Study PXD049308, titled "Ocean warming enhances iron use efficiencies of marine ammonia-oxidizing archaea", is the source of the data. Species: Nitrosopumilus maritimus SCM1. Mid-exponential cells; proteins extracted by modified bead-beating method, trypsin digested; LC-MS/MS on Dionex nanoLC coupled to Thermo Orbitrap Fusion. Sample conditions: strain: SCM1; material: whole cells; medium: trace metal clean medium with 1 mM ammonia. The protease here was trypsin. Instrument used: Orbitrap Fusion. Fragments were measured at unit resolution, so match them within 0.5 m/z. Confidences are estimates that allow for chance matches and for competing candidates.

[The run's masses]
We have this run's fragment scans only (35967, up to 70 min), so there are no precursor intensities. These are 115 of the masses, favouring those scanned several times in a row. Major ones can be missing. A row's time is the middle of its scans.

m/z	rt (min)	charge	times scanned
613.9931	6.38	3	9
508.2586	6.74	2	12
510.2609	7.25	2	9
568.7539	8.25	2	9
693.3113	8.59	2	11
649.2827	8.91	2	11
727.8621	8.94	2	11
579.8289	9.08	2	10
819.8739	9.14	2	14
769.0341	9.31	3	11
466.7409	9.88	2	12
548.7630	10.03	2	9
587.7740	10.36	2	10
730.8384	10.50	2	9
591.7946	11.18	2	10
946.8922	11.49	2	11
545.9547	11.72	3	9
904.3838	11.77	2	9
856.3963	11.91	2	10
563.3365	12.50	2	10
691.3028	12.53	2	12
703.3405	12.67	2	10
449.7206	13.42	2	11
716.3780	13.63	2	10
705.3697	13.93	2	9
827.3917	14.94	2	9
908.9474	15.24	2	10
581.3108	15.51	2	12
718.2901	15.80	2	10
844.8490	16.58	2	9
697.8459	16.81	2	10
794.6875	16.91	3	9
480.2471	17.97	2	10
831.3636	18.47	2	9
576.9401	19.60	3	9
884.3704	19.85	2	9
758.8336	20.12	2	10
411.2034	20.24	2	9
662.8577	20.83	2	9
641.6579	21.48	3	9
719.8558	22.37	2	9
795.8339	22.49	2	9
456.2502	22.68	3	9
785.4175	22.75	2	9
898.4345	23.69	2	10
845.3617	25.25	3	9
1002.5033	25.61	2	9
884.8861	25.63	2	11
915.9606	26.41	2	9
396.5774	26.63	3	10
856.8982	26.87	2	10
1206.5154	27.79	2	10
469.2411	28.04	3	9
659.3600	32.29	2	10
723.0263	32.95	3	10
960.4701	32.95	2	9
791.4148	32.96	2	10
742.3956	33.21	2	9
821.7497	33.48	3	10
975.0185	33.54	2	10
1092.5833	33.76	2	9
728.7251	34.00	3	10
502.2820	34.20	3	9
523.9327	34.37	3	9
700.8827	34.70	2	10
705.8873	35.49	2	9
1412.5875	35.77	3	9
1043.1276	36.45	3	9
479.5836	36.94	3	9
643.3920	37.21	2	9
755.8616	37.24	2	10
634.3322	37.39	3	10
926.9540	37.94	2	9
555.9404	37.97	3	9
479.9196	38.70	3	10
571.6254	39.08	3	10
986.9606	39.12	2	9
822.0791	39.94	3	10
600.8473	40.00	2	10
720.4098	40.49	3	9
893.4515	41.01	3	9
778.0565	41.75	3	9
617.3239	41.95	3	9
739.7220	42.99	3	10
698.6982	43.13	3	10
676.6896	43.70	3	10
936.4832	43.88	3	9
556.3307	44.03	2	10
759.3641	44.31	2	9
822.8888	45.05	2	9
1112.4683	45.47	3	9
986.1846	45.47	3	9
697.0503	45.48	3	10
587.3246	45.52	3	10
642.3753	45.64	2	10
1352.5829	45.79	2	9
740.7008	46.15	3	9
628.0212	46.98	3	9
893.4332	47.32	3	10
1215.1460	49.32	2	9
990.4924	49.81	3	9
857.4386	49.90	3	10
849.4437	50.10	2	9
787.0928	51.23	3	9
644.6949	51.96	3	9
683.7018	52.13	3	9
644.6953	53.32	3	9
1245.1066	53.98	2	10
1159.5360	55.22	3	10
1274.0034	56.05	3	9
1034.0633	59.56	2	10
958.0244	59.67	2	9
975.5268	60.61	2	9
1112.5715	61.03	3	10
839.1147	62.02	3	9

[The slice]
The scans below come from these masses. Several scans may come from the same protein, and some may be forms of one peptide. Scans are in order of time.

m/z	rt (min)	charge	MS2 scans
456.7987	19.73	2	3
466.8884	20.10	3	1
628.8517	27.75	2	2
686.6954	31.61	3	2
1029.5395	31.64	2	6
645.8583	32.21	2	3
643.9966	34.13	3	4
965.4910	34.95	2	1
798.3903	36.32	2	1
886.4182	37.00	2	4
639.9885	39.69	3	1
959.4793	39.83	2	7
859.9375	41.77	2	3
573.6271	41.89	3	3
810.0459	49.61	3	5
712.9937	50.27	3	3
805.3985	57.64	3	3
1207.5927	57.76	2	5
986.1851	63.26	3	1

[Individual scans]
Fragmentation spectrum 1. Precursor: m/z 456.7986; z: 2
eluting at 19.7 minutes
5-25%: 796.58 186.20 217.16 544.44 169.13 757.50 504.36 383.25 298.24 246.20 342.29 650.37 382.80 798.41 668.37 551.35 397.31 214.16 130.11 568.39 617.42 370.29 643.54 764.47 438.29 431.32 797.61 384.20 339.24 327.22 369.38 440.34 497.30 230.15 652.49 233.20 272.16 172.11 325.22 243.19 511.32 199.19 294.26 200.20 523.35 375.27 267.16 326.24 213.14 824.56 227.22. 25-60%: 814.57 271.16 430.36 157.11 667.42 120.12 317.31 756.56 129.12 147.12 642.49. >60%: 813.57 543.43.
Leading candidate: VGNVILAVK, 99%
Matched peaks: 129.12 a2 | 147.12 y1 | 157.11 b2 | 243.19 a3 | 246.20 y2 | 271.16 b3 | 317.31 y3 | 342.29 a4 | 370.29 b4 | 430.36 y4 | 431.32 y4 iso1 | 543.43 y5 | 544.44 y5 iso1 | 568.39 a6 | 642.49 y6 | 643.54 y6 iso1 | 650.37 b7-NH3 | 667.42 b7 | 668.37 b7 iso1 | 756.56 y7 | 757.50 y7 iso1 | 813.57 y8 | 814.57 y8 iso1

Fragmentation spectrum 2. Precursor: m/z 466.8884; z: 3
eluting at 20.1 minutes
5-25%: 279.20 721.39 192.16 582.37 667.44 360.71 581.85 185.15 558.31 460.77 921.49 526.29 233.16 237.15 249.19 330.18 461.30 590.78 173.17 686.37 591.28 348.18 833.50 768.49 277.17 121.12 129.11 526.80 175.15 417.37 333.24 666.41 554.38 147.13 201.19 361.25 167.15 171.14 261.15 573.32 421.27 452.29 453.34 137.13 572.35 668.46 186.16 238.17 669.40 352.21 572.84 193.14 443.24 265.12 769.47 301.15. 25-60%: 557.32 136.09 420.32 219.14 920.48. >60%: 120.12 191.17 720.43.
Leading candidate: AFEMSIYHSSAR, 99%
Matched peaks: 120.12 Imm-F | 136.09 Imm-Y | 167.15 y3++ | 175.15 y1 | 191.17 a2 | 201.19 b2-H2O | 219.14 b2 | 330.18 b3-H2O | 333.24 y3 | 348.18 b3 | 360.71 y6++ | 417.37 y7++ | 420.32 y4 | 421.27 y4 iso1 | 460.77 y8++ | 526.29 y9++ | 557.32 y5 | 558.31 y5 iso1 | 581.85 y10-H2O++ | 590.78 y10++ | 720.43 y6 | 721.39 y6 iso1 | 833.50 y7 | 920.48 y8 | 921.49 y8 iso1

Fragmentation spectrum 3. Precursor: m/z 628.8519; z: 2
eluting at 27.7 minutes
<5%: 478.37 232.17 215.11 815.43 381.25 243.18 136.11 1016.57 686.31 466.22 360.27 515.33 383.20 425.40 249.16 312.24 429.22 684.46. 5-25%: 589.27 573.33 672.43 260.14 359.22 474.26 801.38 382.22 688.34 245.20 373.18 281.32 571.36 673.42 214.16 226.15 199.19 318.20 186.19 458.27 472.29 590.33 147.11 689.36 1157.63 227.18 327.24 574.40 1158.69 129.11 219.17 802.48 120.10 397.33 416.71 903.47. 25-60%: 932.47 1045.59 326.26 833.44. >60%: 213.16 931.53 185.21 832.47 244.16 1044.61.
Leading candidate: VLIVC(cam)VVDDPK, 99%
Matched peaks: 129.11 y1-H2O | 147.11 y1 | 185.21 a2 | 213.16 b2 | 226.15 y2-H2O | 244.16 y2 | 326.26 b3 | 359.22 y3 | 360.27 y3 iso1 | 397.33 a4 | 416.71 y7++ | 425.40 b4 | 474.26 y4 | 573.33 y5 | 574.40 y5 iso1 | 672.43 y6 | 673.42 y6 iso1 | 684.46 b6 | 815.43 y7-NH3 | 832.47 y7 | 833.44 y7 iso1 | 931.53 y8 | 932.47 y8 iso1 | 1044.61 y9 | 1045.59 y9 iso1 | 1157.63 y10 | 1158.69 y10 iso1

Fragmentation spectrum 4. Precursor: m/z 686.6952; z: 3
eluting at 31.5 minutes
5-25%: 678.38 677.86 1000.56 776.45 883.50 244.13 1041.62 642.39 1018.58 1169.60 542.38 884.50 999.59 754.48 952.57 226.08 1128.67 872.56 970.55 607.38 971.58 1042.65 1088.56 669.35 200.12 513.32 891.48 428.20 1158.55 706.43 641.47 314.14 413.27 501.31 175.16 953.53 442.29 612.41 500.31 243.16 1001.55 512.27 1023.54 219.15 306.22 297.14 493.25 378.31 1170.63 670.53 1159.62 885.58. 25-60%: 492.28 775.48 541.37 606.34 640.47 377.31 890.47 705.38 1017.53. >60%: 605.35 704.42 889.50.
Leading candidate: KVEAIVNESAQNAVIDAMR, 99%
Matched peaks: 175.16 y1 | 306.22 y2 | 377.31 y3 | 378.31 y3 iso1 | 428.20 b4 | 442.29 b8++ | 492.28 y4 | 493.25 y4 iso1 | 500.31 y9-H2O++ | 512.27 b10-H2O++ | 541.37 b5 | 542.38 b5 iso1 | 605.35 y5 | 606.34 y5 iso1 | 612.41 a6 | 640.47 b6 | 641.47 b6 iso1 | 642.39 b12++ | 677.86 b13++ | 704.42 y6 | 705.38 y6 iso1 | 754.48 b7 | 775.48 y7 | 776.45 y7 iso1 | 872.56 y8-NH3 | 883.50 b8 | 884.50 b8 iso1 | 889.50 y8 | 890.47 y8 iso1 | 952.57 b9-H2O | 970.55 b9 | 999.59 y9-H2O | 1000.56 y9-NH3 | 1001.55 y9-NH3 iso1 | 1017.53 y9 | 1018.58 y9 iso1 | 1023.54 b10-H2O | 1041.62 b10 | 1042.65 b10 iso1 | 1088.56 y10 | 1158.55 y11-NH3 | 1159.62 y11-NH3 iso1 | 1169.60 b11 | 1170.63 b11 iso1

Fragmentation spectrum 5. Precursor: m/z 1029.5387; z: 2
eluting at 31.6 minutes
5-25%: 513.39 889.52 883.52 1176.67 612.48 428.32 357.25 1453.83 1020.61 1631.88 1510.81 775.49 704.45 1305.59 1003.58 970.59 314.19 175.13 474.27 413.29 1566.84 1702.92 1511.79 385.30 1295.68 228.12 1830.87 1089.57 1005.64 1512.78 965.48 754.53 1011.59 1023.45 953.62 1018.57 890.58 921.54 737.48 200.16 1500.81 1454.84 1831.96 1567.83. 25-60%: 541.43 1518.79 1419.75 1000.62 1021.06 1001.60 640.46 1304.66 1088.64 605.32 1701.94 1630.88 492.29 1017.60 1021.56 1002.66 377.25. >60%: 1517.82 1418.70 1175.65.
The same neutral mass as scan 4, at another charge and at about the same time. Recurring here: scan 4's y3, y4, y5, y6, y7, y8, y9 and y10.
Leading candidate: KVEAIVNESAQNAVIDAMR, 99%
Matched peaks: 175.13 y1 | 200.16 a2 | 228.12 b2 | 357.25 b3 | 377.25 y3 | 428.32 b4 | 474.27 y4-H2O | 492.29 y4 | 513.39 a5 | 541.43 b5 | 605.32 y5 | 612.48 a6 | 640.46 b6 | 704.45 y6 | 737.48 b7-NH3 | 754.53 b7 | 775.49 y7 | 883.52 b8 | 889.52 y8 | 890.58 y8 iso1 | 953.62 b9-NH3 | 965.48 y18++ | 970.59 b9 | 1017.60 y9 | 1018.57 y9 iso1 | 1020.61 prec-H2O++ | 1088.64 y10 | 1089.57 y10 iso1 | 1175.65 y11 | 1176.67 y11 iso1 | 1304.66 y12 | 1305.59 y12 iso1 | 1418.70 y13 | 1419.75 y13 iso1 | 1453.83 b14 | 1454.84 b14 iso1 | 1500.81 y14-NH3 | 1517.82 y14 | 1518.79 y14 iso1 | 1566.84 b15 | 1567.83 b15 iso1 | 1630.88 y15 | 1631.88 y15 iso1 | 1701.94 y16 | 1702.92 y16 iso1 | 1830.87 y17 | 1831.96 y17 iso1

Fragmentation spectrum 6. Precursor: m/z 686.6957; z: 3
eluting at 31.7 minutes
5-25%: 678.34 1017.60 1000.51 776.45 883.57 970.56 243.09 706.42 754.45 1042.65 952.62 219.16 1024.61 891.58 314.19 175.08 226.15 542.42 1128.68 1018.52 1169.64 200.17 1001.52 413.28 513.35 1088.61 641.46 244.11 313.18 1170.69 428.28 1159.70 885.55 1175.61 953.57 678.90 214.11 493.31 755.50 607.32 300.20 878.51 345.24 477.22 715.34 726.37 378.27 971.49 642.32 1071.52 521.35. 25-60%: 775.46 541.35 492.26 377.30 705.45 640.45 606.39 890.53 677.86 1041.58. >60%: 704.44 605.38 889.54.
The same precursor as scan 4 and at about the same time. Shared peaks include scan 4's y3, y4, y5, y6, y7, y8, y9 and y10.
Leading candidate: KVEAIVNESAQNAVIDAMR, 99%
Matched peaks: 175.08 y1 | 200.17 a2 | 377.30 y3 | 378.27 y3 iso1 | 428.28 b4 | 492.26 y4 | 493.31 y4 iso1 | 521.35 b10++ | 541.35 b5 | 542.42 b5 iso1 | 605.38 y5 | 606.39 y5 iso1 | 640.45 b6 | 641.46 b6 iso1 | 677.86 b13++ | 704.44 y6 | 705.45 y6 iso1 | 754.45 b7 | 775.46 y7 | 776.45 y7 iso1 | 883.57 b8 | 889.54 y8 | 890.53 y8 iso1 | 970.56 b9 | 971.49 b9 iso1 | 1000.51 y9-NH3 | 1001.52 y9-NH3 iso1 | 1017.60 y9 | 1018.52 y9 iso1 | 1041.58 b10 | 1042.65 b10 iso1 | 1088.61 y10 | 1169.64 b11 | 1170.69 b11 iso1 | 1175.61 y11

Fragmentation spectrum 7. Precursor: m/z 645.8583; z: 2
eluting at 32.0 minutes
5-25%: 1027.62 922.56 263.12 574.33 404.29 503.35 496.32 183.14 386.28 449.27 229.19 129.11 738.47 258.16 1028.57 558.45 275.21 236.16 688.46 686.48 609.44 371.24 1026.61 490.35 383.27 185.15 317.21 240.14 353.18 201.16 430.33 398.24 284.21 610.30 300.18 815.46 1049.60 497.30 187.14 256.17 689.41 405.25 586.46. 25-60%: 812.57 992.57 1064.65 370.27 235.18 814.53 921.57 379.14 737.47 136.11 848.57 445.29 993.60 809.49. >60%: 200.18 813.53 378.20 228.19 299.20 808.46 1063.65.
Leading candidate: NLAAIAYAVEQK, 99%
Matched peaks: 129.11 y1-H2O | 136.11 Imm-Y | 200.18 a2 | 228.19 b2 | 258.16 y2-NH3 | 275.21 y2 | 299.20 b3 | 353.18 b4-NH3 | 370.27 b4 | 371.24 b4 iso1 | 386.28 y3-H2O | 404.29 y3 | 503.35 y4 | 574.33 y5 | 737.47 y6 | 738.47 y6 iso1 | 808.46 y7 | 809.49 y7 iso1 | 921.57 y8 | 922.56 y8 iso1 | 992.57 y9 | 993.60 y9 iso1 | 1063.65 y10 | 1064.65 y10 iso1

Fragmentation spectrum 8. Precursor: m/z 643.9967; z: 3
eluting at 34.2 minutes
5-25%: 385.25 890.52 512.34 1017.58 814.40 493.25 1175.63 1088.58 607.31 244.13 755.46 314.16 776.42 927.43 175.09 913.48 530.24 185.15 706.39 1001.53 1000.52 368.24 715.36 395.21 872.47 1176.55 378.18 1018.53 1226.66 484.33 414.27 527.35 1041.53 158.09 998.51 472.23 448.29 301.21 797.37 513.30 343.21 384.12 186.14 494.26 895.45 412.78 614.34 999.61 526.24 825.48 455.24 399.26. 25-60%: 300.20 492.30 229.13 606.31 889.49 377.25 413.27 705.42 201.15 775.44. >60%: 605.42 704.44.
Against scan 5, the neutral mass is about 128.09 Da lighter. Shared peaks include that scan's y4, y5, y6, y7, y8, y9, y10 and y11. Moved by the same mass: scan 5's b3 to 229.13 (b2 here), b4 to 300.20 (b3 here), b5 to 413.27 (b4 here), b6 to 512.34 (b5 here), b8 to 755.46 (b7 here).
Leading candidate: VEAIVNESAQNAVIDAMR, 99%
Matched peaks: 158.09 y1-NH3 | 175.09 y1 | 201.15 a2 | 229.13 b2 | 300.20 b3 | 377.25 y3 | 378.18 y3 iso1 | 385.25 a4 | 395.21 b4-H2O | 413.27 b4 | 414.27 b4 iso1 | 448.29 b9-H2O++ | 484.33 a5 | 492.30 y4 | 493.25 y4 iso1 | 512.34 b5 | 513.30 b5 iso1 | 605.42 y5 | 606.31 y5 iso1 | 704.44 y6 | 705.42 y6 iso1 | 755.46 b7 | 775.44 y7 | 776.42 y7 iso1 | 814.40 a8 | 825.48 b8-NH3 | 872.47 y8-NH3 | 889.49 y8 | 890.52 y8 iso1 | 895.45 b9-H2O | 913.48 b9 | 1000.52 y9-NH3 | 1017.58 y9 | 1018.53 y9 iso1 | 1041.53 b10 | 1088.58 y10 | 1175.63 y11 | 1176.55 y11 iso1 | 1226.66 b12

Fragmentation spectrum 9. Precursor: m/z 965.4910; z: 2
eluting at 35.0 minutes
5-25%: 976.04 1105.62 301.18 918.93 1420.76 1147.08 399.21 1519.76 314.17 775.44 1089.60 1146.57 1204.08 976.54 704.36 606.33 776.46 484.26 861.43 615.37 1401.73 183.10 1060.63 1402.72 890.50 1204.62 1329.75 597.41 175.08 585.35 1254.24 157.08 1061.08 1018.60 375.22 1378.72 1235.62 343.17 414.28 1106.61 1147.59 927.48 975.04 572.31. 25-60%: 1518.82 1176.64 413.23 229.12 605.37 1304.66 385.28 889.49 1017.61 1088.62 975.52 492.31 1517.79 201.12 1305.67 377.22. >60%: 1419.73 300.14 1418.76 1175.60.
Same neutral mass as scan 8, in a different charge state. The peaks in common include scan 8's y4, y5, y6, y7, y8, y9, y10 and y11.
Leading candidate: VEAIVNESAQNAVIDAMR, 99%
Matched peaks: 157.08 y1-H2O | 175.08 y1 | 201.12 a2 | 229.12 b2 | 300.14 b3 | 377.22 y3 | 385.28 a4 | 413.23 b4 | 414.28 b4 iso1 | 484.26 a5 | 492.31 y4 | 605.37 y5 | 606.33 y5 iso1 | 704.36 y6 | 775.44 y7 | 889.49 y8 | 890.50 y8 iso1 | 1017.61 y9 | 1018.60 y9 iso1 | 1088.62 y10 | 1089.60 y10 iso1 | 1175.60 y11 | 1176.64 y11 iso1 | 1304.66 y12 | 1305.67 y12 iso1 | 1418.76 y13 | 1517.79 y14

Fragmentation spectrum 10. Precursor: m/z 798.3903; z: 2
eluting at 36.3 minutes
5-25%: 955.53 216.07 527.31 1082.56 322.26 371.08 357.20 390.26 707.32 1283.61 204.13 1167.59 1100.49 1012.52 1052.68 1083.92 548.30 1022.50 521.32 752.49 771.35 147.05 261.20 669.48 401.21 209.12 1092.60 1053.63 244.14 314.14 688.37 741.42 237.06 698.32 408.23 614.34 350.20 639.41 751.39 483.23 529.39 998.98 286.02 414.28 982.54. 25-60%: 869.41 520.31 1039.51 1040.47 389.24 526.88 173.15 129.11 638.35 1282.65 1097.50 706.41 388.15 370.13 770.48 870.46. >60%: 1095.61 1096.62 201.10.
Leading candidate: TNGDLPNFVTEFNK, 99%
Matched peaks: 129.11 y1-H2O | 147.05 y1 | 216.07 b2 | 244.14 y2-NH3 | 261.20 y2 | 370.13 b4-H2O | 388.15 b4 | 408.23 y3 | 483.23 b5-H2O | 520.31 y4-NH3 | 521.32 y4-NH3 iso1 | 548.30 y9++ | 638.35 y5 | 639.41 y5 iso1 | 1095.61 y9 | 1096.62 y9 iso1

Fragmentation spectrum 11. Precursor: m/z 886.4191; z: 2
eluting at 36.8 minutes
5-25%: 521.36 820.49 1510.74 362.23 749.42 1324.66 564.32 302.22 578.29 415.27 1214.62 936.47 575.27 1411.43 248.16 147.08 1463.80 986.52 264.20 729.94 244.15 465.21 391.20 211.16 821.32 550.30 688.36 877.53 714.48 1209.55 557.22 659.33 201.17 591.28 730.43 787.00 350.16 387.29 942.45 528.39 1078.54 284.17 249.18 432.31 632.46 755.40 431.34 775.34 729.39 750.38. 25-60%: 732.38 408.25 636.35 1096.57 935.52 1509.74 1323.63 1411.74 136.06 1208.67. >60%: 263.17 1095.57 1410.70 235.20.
Leading candidate: VYVSDIC(cam)DALDIC(cam)TK, 99%
Matched peaks: 136.06 Imm-Y | 147.08 y1 | 235.20 a2 | 248.16 y2 | 263.17 b2 | 362.23 b3 | 391.20 y3-NH3 | 408.25 y3 | 431.34 b4-H2O | 432.31 b4-NH3 | 521.36 y4 | 564.32 b5 | 636.35 y5 | 659.33 b6-H2O | 732.38 y6-NH3 | 749.42 y6 | 750.38 y6 iso1 | 755.40 y13++ | 820.49 y7 | 821.32 y7 iso1 | 877.53 prec-H2O++ | 935.52 y8 | 936.47 y8 iso1 | 1078.54 y9-NH3 | 1095.57 y9 | 1096.57 y9 iso1 | 1208.67 y10 | 1209.55 y10 iso1 | 1323.63 y11 | 1324.66 y11 iso1 | 1410.70 y12 | 1509.74 y13 | 1510.74 y13 iso1

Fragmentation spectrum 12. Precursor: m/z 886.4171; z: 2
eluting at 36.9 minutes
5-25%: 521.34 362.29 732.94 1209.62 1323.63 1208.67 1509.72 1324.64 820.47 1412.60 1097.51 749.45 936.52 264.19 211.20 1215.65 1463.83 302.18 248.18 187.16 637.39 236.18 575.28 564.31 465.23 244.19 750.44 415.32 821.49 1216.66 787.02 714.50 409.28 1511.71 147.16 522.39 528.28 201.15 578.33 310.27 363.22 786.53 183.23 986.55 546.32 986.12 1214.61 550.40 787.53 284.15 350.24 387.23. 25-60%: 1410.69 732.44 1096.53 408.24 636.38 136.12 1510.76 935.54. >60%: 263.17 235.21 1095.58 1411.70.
The same precursor as scan 11 and at about the same time. Recurring here: that scan's y6, y7, y8, y9, y10, y11, y12 and y13.
Leading candidate: VYVSDIC(cam)DALDIC(cam)TK, 99%
Matched peaks: 136.12 Imm-Y | 147.16 y1 | 235.21 a2 | 248.18 y2 | 263.17 b2 | 362.29 b3 | 363.22 b3 iso1 | 408.24 y3 | 409.28 y3 iso1 | 521.34 y4 | 522.39 y4 iso1 | 546.32 b5-H2O | 564.31 b5 | 636.38 y5 | 637.39 y5 iso1 | 732.44 y6-NH3 | 749.45 y6 | 750.44 y6 iso1 | 820.47 y7 | 821.49 y7 iso1 | 935.54 y8 | 936.52 y8 iso1 | 1095.58 y9 | 1096.53 y9 iso1 | 1208.67 y10 | 1323.63 y11 | 1324.64 y11 iso1 | 1410.69 y12 | 1411.70 y12 iso1 | 1509.72 y13

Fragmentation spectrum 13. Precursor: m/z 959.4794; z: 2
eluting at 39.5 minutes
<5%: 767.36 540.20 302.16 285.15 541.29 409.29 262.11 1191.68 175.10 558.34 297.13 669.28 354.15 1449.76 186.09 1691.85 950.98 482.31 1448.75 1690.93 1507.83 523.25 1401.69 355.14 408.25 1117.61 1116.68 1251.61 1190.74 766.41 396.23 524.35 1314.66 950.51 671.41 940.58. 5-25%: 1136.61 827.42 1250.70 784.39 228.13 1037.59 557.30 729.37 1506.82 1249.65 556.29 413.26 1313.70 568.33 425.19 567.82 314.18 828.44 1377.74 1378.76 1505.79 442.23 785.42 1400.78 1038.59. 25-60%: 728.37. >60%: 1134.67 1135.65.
Leading candidate: VQGQGAQDPPLVGDFFSR, 99%
Matched peaks: 175.10 y1 | 228.13 b2 | 262.11 y2 | 285.15 b3 | 396.23 b4-NH3 | 409.29 y3 | 413.26 b4 | 442.23 a5 | 523.25 b6-H2O | 541.29 b6 | 556.29 y4 | 567.82 y10++ | 669.28 b7 | 671.41 y5 | 728.37 y6 | 729.37 y6 iso1 | 766.41 b8-H2O | 767.36 b8-NH3 | 784.39 b8 | 785.42 b8 iso1 | 827.42 y7 | 828.44 y7 iso1 | 940.58 y8 | 1037.59 y9 | 1038.59 y9 iso1 | 1116.68 y10-H2O | 1117.61 y10-NH3 | 1134.67 y10 | 1135.65 y10 iso1 | 1190.74 b12 | 1249.65 y11 | 1377.74 y12 | 1378.76 y12 iso1 | 1448.75 y13 | 1449.76 y13 iso1 | 1505.79 y14 | 1690.93 y16 | 1691.85 y16 iso1

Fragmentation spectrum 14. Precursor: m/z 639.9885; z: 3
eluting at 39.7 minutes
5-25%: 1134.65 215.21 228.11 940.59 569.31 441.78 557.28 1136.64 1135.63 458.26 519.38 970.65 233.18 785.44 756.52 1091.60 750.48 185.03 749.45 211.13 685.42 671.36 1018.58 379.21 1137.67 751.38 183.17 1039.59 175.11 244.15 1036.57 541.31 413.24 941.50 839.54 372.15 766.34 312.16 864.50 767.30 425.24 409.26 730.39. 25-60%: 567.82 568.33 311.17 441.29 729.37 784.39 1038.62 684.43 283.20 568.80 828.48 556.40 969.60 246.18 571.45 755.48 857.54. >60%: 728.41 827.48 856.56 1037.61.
Same neutral mass as scan 13, at another charge and at about the same time. The peaks in common include scan 13's y4, y5, y6, y7, y8, y9, y10 and y10++.
Leading candidate: VQGQGAQDPPLVGDFFSR, 99%
Matched peaks: 175.11 y1 | 211.13 b2-NH3 | 228.11 b2 | 409.26 y3 | 413.24 b4 | 441.29 b9++ | 519.38 y9++ | 541.31 b6 | 556.40 y4 | 567.82 y10++ | 671.36 y5 | 728.41 y6 | 729.37 y6 iso1 | 755.48 b15++ | 766.34 b8-H2O | 784.39 b8 | 785.44 b8 iso1 | 827.48 y7 | 828.48 y7 iso1 | 940.59 y8 | 941.50 y8 iso1 | 1037.61 y9 | 1038.62 y9 iso1 | 1091.60 b11 | 1134.65 y10 | 1135.63 y10 iso1

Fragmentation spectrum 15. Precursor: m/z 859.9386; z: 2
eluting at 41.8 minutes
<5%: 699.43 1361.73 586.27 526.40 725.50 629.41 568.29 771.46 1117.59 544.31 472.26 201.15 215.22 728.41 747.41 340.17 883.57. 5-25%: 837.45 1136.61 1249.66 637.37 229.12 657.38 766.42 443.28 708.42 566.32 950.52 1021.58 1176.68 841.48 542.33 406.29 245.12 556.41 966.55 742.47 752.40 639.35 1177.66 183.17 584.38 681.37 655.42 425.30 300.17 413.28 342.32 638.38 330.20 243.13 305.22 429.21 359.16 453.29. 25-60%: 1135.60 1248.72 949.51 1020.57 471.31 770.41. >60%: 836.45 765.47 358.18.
Leading candidate: LDEILDAIAGAAC(cam)TGTK, 99%
Matched peaks: 201.15 a2 | 229.12 b2 | 305.22 y3 | 330.20 a3 | 340.17 b3-H2O | 358.18 b3 | 359.16 b3 iso1 | 406.29 y4 | 443.28 a4 | 453.29 b4-H2O | 471.31 b4 | 472.26 b4 iso1 | 556.41 a5 | 566.32 y5 | 568.29 y12++ | 584.38 b5 | 637.37 y6 | 638.38 y6 iso1 | 699.43 b6 | 708.42 y7 | 742.47 a7 | 747.41 y8-H2O | 752.40 b7-H2O | 765.47 y8 | 766.42 y8 iso1 | 770.41 b7 | 771.46 b7 iso1 | 836.45 y9 | 837.45 y9 iso1 | 883.57 b8 | 949.51 y10 | 950.52 y10 iso1 | 1020.57 y11 | 1021.58 y11 iso1 | 1117.59 y12-H2O | 1135.60 y12 | 1136.61 y12 iso1 | 1248.72 y13 | 1249.66 y13 iso1 | 1361.73 y14

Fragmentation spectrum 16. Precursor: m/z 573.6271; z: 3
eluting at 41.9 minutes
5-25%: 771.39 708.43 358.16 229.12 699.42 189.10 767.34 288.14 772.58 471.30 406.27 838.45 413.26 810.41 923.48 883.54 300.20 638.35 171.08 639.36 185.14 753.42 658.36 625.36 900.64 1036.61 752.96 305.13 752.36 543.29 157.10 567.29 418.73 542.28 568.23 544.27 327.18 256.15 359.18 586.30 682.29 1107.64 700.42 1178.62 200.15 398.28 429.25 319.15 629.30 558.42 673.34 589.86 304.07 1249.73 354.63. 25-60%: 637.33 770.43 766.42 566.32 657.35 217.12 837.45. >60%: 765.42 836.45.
Same neutral mass as scan 15, in a different charge state and at about the same time. Recurring here: that scan's b8, y3, y4, y5, y6, y7, y8 and y9.
Leading candidate: LDEILDAIAGAAC(cam)TGTK, 99%
Matched peaks: 229.12 b2 | 288.14 y3-NH3 | 305.13 y3 | 319.15 y6++ | 354.63 y7++ | 358.16 b3 | 406.27 y4 | 418.73 y9++ | 471.30 b4 | 542.28 b11++ | 566.32 y5 | 567.29 y5 iso1 | 637.33 y6 | 638.35 y6 iso1 | 657.35 b13++ | 699.42 b6 | 700.42 b6 iso1 | 708.43 y7 | 752.36 b7-H2O | 765.42 y8 | 766.42 y8 iso1 | 770.43 b7 | 771.39 b7 iso1 | 836.45 y9 | 837.45 y9 iso1 | 883.54 b8

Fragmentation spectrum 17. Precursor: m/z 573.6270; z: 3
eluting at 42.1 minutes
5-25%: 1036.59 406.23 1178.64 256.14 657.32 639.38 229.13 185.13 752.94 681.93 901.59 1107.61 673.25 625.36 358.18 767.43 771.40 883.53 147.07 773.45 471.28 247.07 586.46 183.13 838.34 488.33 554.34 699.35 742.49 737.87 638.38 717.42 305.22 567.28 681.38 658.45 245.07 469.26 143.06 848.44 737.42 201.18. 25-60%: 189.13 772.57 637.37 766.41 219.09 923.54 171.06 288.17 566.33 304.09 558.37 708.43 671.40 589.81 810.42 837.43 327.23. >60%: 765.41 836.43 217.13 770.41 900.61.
The same precursor as scan 16 and at about the same time. Shared peaks include scan 16's b13++, y3, y4, y5, y6, y7, y8 and y9.
Leading candidate: LDEILDAIAGAAC(cam)TGTK, 99%
Matched peaks: 147.07 y1 | 201.18 a2 | 229.13 b2 | 288.17 y3-NH3 | 305.22 y3 | 358.18 b3 | 406.23 y4 | 471.28 b4 | 566.33 y5 | 567.28 y5 iso1 | 637.37 y6 | 638.38 y6 iso1 | 657.32 b13++ | 671.40 a6 | 681.38 y14++ or b6-H2O | 708.43 y7 | 742.49 a7 | 765.41 y8 | 766.41 y8 iso1 | 770.41 b7 | 771.40 b7 iso1 | 836.43 y9 | 837.43 y9 iso1 | 883.53 b8

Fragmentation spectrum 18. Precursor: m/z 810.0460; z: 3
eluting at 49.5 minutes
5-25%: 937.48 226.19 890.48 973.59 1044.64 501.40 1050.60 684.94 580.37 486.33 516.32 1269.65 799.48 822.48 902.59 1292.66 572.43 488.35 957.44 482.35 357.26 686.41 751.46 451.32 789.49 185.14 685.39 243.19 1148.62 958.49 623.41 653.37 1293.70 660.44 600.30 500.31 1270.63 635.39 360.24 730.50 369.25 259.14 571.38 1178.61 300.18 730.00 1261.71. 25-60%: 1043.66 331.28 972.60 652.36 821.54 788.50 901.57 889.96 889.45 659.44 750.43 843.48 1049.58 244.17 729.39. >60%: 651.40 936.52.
Leading candidate: YKDMIPQMENELDAVAEFER, 99%
Matched peaks: 226.19 y3++ | 451.32 y3 | 580.37 y4 | 623.41 a5 | 651.40 y5 or b5 | 750.43 y6 | 751.46 y6 iso1 | 821.54 y7 | 822.48 y7 iso1 | 889.45 y15++ or b15++ | 936.52 y8 | 937.48 y8 iso1 | 1049.58 y9 | 1050.60 y9 iso1 | 1178.61 y10 | 1292.66 y11 | 1293.70 y11 iso1

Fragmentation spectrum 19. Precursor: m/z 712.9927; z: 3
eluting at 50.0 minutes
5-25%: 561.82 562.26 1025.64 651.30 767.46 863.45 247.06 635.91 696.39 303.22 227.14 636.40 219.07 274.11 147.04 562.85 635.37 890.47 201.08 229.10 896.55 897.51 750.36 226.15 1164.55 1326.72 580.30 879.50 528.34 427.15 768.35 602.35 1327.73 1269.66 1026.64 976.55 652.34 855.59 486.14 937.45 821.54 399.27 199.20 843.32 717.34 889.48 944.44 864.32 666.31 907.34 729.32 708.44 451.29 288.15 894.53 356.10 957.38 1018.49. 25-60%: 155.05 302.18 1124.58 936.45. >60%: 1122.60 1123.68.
Against scan 18, the neutral mass is about 291.16 Da lighter. Shared peaks include that scan's y3, y3++, y4, y6, y7 and y8.
Leading candidate: DMIPQMENELDAVAEFER, 90%
Matched peaks: 219.07 a2 | 226.15 y3++ | 229.10 b2-H2O or b4++ | 247.06 b2 | 451.29 y3 | 562.26 y4-H2O | 580.30 y4 | 651.30 y5 | 652.34 y5 iso1 | 750.36 y6 | 821.54 y7 | 889.48 y15++ | 936.45 y8 | 937.45 y8 iso1

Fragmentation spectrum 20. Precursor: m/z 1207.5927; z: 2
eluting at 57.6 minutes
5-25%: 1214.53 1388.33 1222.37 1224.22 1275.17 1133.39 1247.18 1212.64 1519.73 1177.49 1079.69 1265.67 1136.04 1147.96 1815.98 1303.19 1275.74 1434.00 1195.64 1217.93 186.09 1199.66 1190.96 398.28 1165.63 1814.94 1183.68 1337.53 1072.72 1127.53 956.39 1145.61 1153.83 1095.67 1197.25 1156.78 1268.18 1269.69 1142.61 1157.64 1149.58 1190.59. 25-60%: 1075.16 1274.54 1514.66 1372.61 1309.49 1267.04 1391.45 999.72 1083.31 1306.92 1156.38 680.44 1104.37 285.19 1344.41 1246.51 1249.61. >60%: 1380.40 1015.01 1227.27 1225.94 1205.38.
Leading candidate: NAVISDPDGYLISLFEPSFSDK, 90%
Matched peaks: 186.09 b2 | 285.19 b3 | 398.28 b4 | 680.44 y6 | 956.39 y8 | 1127.53 b11-H2O | 1145.61 b11 | 1156.38 y10 | 1269.69 y11 | 1814.94 y16 | 1815.98 y16 iso1

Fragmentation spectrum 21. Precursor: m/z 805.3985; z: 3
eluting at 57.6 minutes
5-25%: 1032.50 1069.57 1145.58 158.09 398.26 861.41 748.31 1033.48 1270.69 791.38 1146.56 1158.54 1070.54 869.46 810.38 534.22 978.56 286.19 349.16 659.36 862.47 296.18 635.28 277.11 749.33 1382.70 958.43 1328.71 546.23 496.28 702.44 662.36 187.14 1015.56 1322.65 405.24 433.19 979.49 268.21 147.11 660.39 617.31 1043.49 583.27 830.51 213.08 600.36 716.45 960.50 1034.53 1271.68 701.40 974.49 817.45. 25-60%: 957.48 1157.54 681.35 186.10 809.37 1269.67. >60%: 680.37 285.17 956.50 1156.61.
The same neutral mass as scan 20, in a different charge state and at about the same time. Shared peaks include scan 20's b2, b3, b4, b11, y6, y8, y10 and y11.
Leading candidate: NAVISDPDGYLISLFEPSFSDK, 99%
Matched peaks: 147.11 y1 | 158.09 a2 | 186.10 b2 | 268.21 b3-NH3 | 285.17 b3 | 349.16 y3 | 398.26 b4 | 405.24 y7++ | 496.28 y4 | 600.36 b6 | 635.28 y11++ | 662.36 y6-H2O | 680.37 y6 | 681.35 y6 iso1 | 791.38 y7-H2O | 809.37 y7 | 810.38 y7 iso1 | 869.46 b9 | 956.50 y8 | 957.48 y8 iso1 | 1015.56 b10-NH3 | 1032.50 b10 | 1033.48 b10 iso1 | 1069.57 y9 | 1070.54 y9 iso1 | 1145.58 b11 | 1146.56 b11 iso1 | 1156.61 y10 | 1157.54 y10 iso1 | 1269.67 y11 | 1270.69 y11 iso1 | 1328.71 b13-NH3 | 1382.70 y12

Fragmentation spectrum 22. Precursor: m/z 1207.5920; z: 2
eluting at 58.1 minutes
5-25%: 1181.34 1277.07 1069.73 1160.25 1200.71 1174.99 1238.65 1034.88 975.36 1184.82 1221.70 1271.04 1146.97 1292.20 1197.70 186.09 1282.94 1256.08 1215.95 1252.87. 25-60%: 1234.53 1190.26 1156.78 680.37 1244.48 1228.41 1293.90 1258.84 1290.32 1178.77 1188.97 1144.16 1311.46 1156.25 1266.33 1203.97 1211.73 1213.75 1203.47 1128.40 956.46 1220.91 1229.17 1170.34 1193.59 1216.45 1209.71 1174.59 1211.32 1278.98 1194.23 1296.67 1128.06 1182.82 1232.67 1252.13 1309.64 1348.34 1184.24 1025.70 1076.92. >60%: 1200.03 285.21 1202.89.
The same precursor as scan 20. The peaks in common include scan 20's b2, b3, y6, y8 and y10.
Leading candidate: NAVISDPDGYLISLFEPSFSDK, 90%
Matched peaks: 186.09 b2 | 285.21 b3 | 680.37 y6 | 956.46 y8 | 1069.73 y9 | 1156.78 y10 | 1258.84 b12

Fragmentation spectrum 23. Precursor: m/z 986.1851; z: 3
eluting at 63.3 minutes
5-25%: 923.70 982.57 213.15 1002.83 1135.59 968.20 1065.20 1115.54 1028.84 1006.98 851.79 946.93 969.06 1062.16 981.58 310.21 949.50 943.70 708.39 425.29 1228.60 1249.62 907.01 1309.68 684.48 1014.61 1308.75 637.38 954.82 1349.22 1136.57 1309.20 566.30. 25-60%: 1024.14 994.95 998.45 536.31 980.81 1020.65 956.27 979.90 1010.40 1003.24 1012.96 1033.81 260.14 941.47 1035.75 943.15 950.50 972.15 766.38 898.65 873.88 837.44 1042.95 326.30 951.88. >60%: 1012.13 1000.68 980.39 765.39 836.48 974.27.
Against scan 15, the neutral mass is about 1237.67 Da heavier. Shared peaks include scan 15's y5, y6, y7, y8, y9, y10, y11 and y12.
Leading candidate: VLIVC(cam)VVDDPKLDEILDAIAGAAC(cam)TGTK, 99%
Matched peaks: 213.15 b2 | 326.30 b3 | 425.29 b4 | 566.30 y5 | 637.38 y6 | 684.48 b6 | 708.39 y7 | 765.39 y8 | 766.38 y8 iso1 | 836.48 y9 | 837.44 y9 iso1 | 898.65 b8 | 949.50 y10 | 980.39 prec-H2O+++ | 1020.65 y11 | 1135.59 y12 | 1136.57 y12 iso1

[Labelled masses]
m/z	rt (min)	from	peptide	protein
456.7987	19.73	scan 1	VGNVILAVK	Glyoxalase/bleomycin resistance protein/dioxygenase (A9A1B4)
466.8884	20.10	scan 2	AFEMSIYHSSAR	H(+)-transporting two-sector ATPase (A9A2R9)
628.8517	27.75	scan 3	VLIVC(cam)VVDDPK	Nitrogen regulatory protein P-II (A9A2H4)
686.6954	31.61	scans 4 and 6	KVEAIVNESAQNAVIDAMR	Nitrogen regulatory protein P-II (A9A2H4)
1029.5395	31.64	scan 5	KVEAIVNESAQNAVIDAMR	Nitrogen regulatory protein P-II (A9A2H4)
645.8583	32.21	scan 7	NLAAIAYAVEQK	H(+)-transporting two-sector ATPase (A9A2R9)
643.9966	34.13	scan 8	VEAIVNESAQNAVIDAMR	Nitrogen regulatory protein P-II (A9A2H4)
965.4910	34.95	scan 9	VEAIVNESAQNAVIDAMR	Nitrogen regulatory protein P-II (A9A2H4)
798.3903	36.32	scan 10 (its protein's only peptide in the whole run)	TNGDLPNFVTEFNK	Uncharacterized protein (A9A190) (rests on one peptide)
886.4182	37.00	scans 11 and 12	VYVSDIC(cam)DALDIC(cam)TK	Nitrogen regulatory protein P-II (A9A2H4)
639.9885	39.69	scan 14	VQGQGAQDPPLVGDFFSR	Nitrogen regulatory protein P-II (A9A2H4)
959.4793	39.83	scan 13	VQGQGAQDPPLVGDFFSR	Nitrogen regulatory protein P-II (A9A2H4)
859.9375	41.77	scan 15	LDEILDAIAGAAC(cam)TGTK	Nitrogen regulatory protein P-II (A9A2H4)
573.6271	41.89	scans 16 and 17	LDEILDAIAGAAC(cam)TGTK	Nitrogen regulatory protein P-II (A9A2H4)
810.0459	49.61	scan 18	YKDMIPQMENELDAVAEFER	H(+)-transporting two-sector ATPase (A9A2R9)
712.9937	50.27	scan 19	DMIPQMENELDAVAEFER	H(+)-transporting two-sector ATPase (A9A2R9)
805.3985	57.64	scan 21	NAVISDPDGYLISLFEPSFSDK	Glyoxalase/bleomycin resistance protein/dioxygenase (A9A1B4)
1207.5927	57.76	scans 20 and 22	NAVISDPDGYLISLFEPSFSDK	Glyoxalase/bleomycin resistance protein/dioxygenase (A9A1B4)
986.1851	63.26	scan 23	VLIVC(cam)VVDDPKLDEILDAIAGAAC(cam)TGTK	Nitrogen regulatory protein P-II (A9A2H4)

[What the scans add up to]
- Scans 1, 20, 21 and 22: 2 peptides of Glyoxalase/bleomycin resistance protein/dioxygenase (Nmar_0853, A9A1B4). These scans cover residues 6-14 and 102-123 of its 136 residues.
- Scans 2, 7, 18 and 19: 4 peptides of H(+)-transporting two-sector ATPase (Nmar_1700, A9A2R9). These scans cover residues 263-294 and 318-329 of its 344 residues.
- Scans 3, 4, 5, 6, 8, 9, 11, 12, 13, 14, 15, 16, 17 and 23: 7 peptides of Nitrogen regulatory protein P-II (Nmar_1317, A9A2H4). These scans cover residues 3-21, 33-78 and 83-97 of its 104 residues.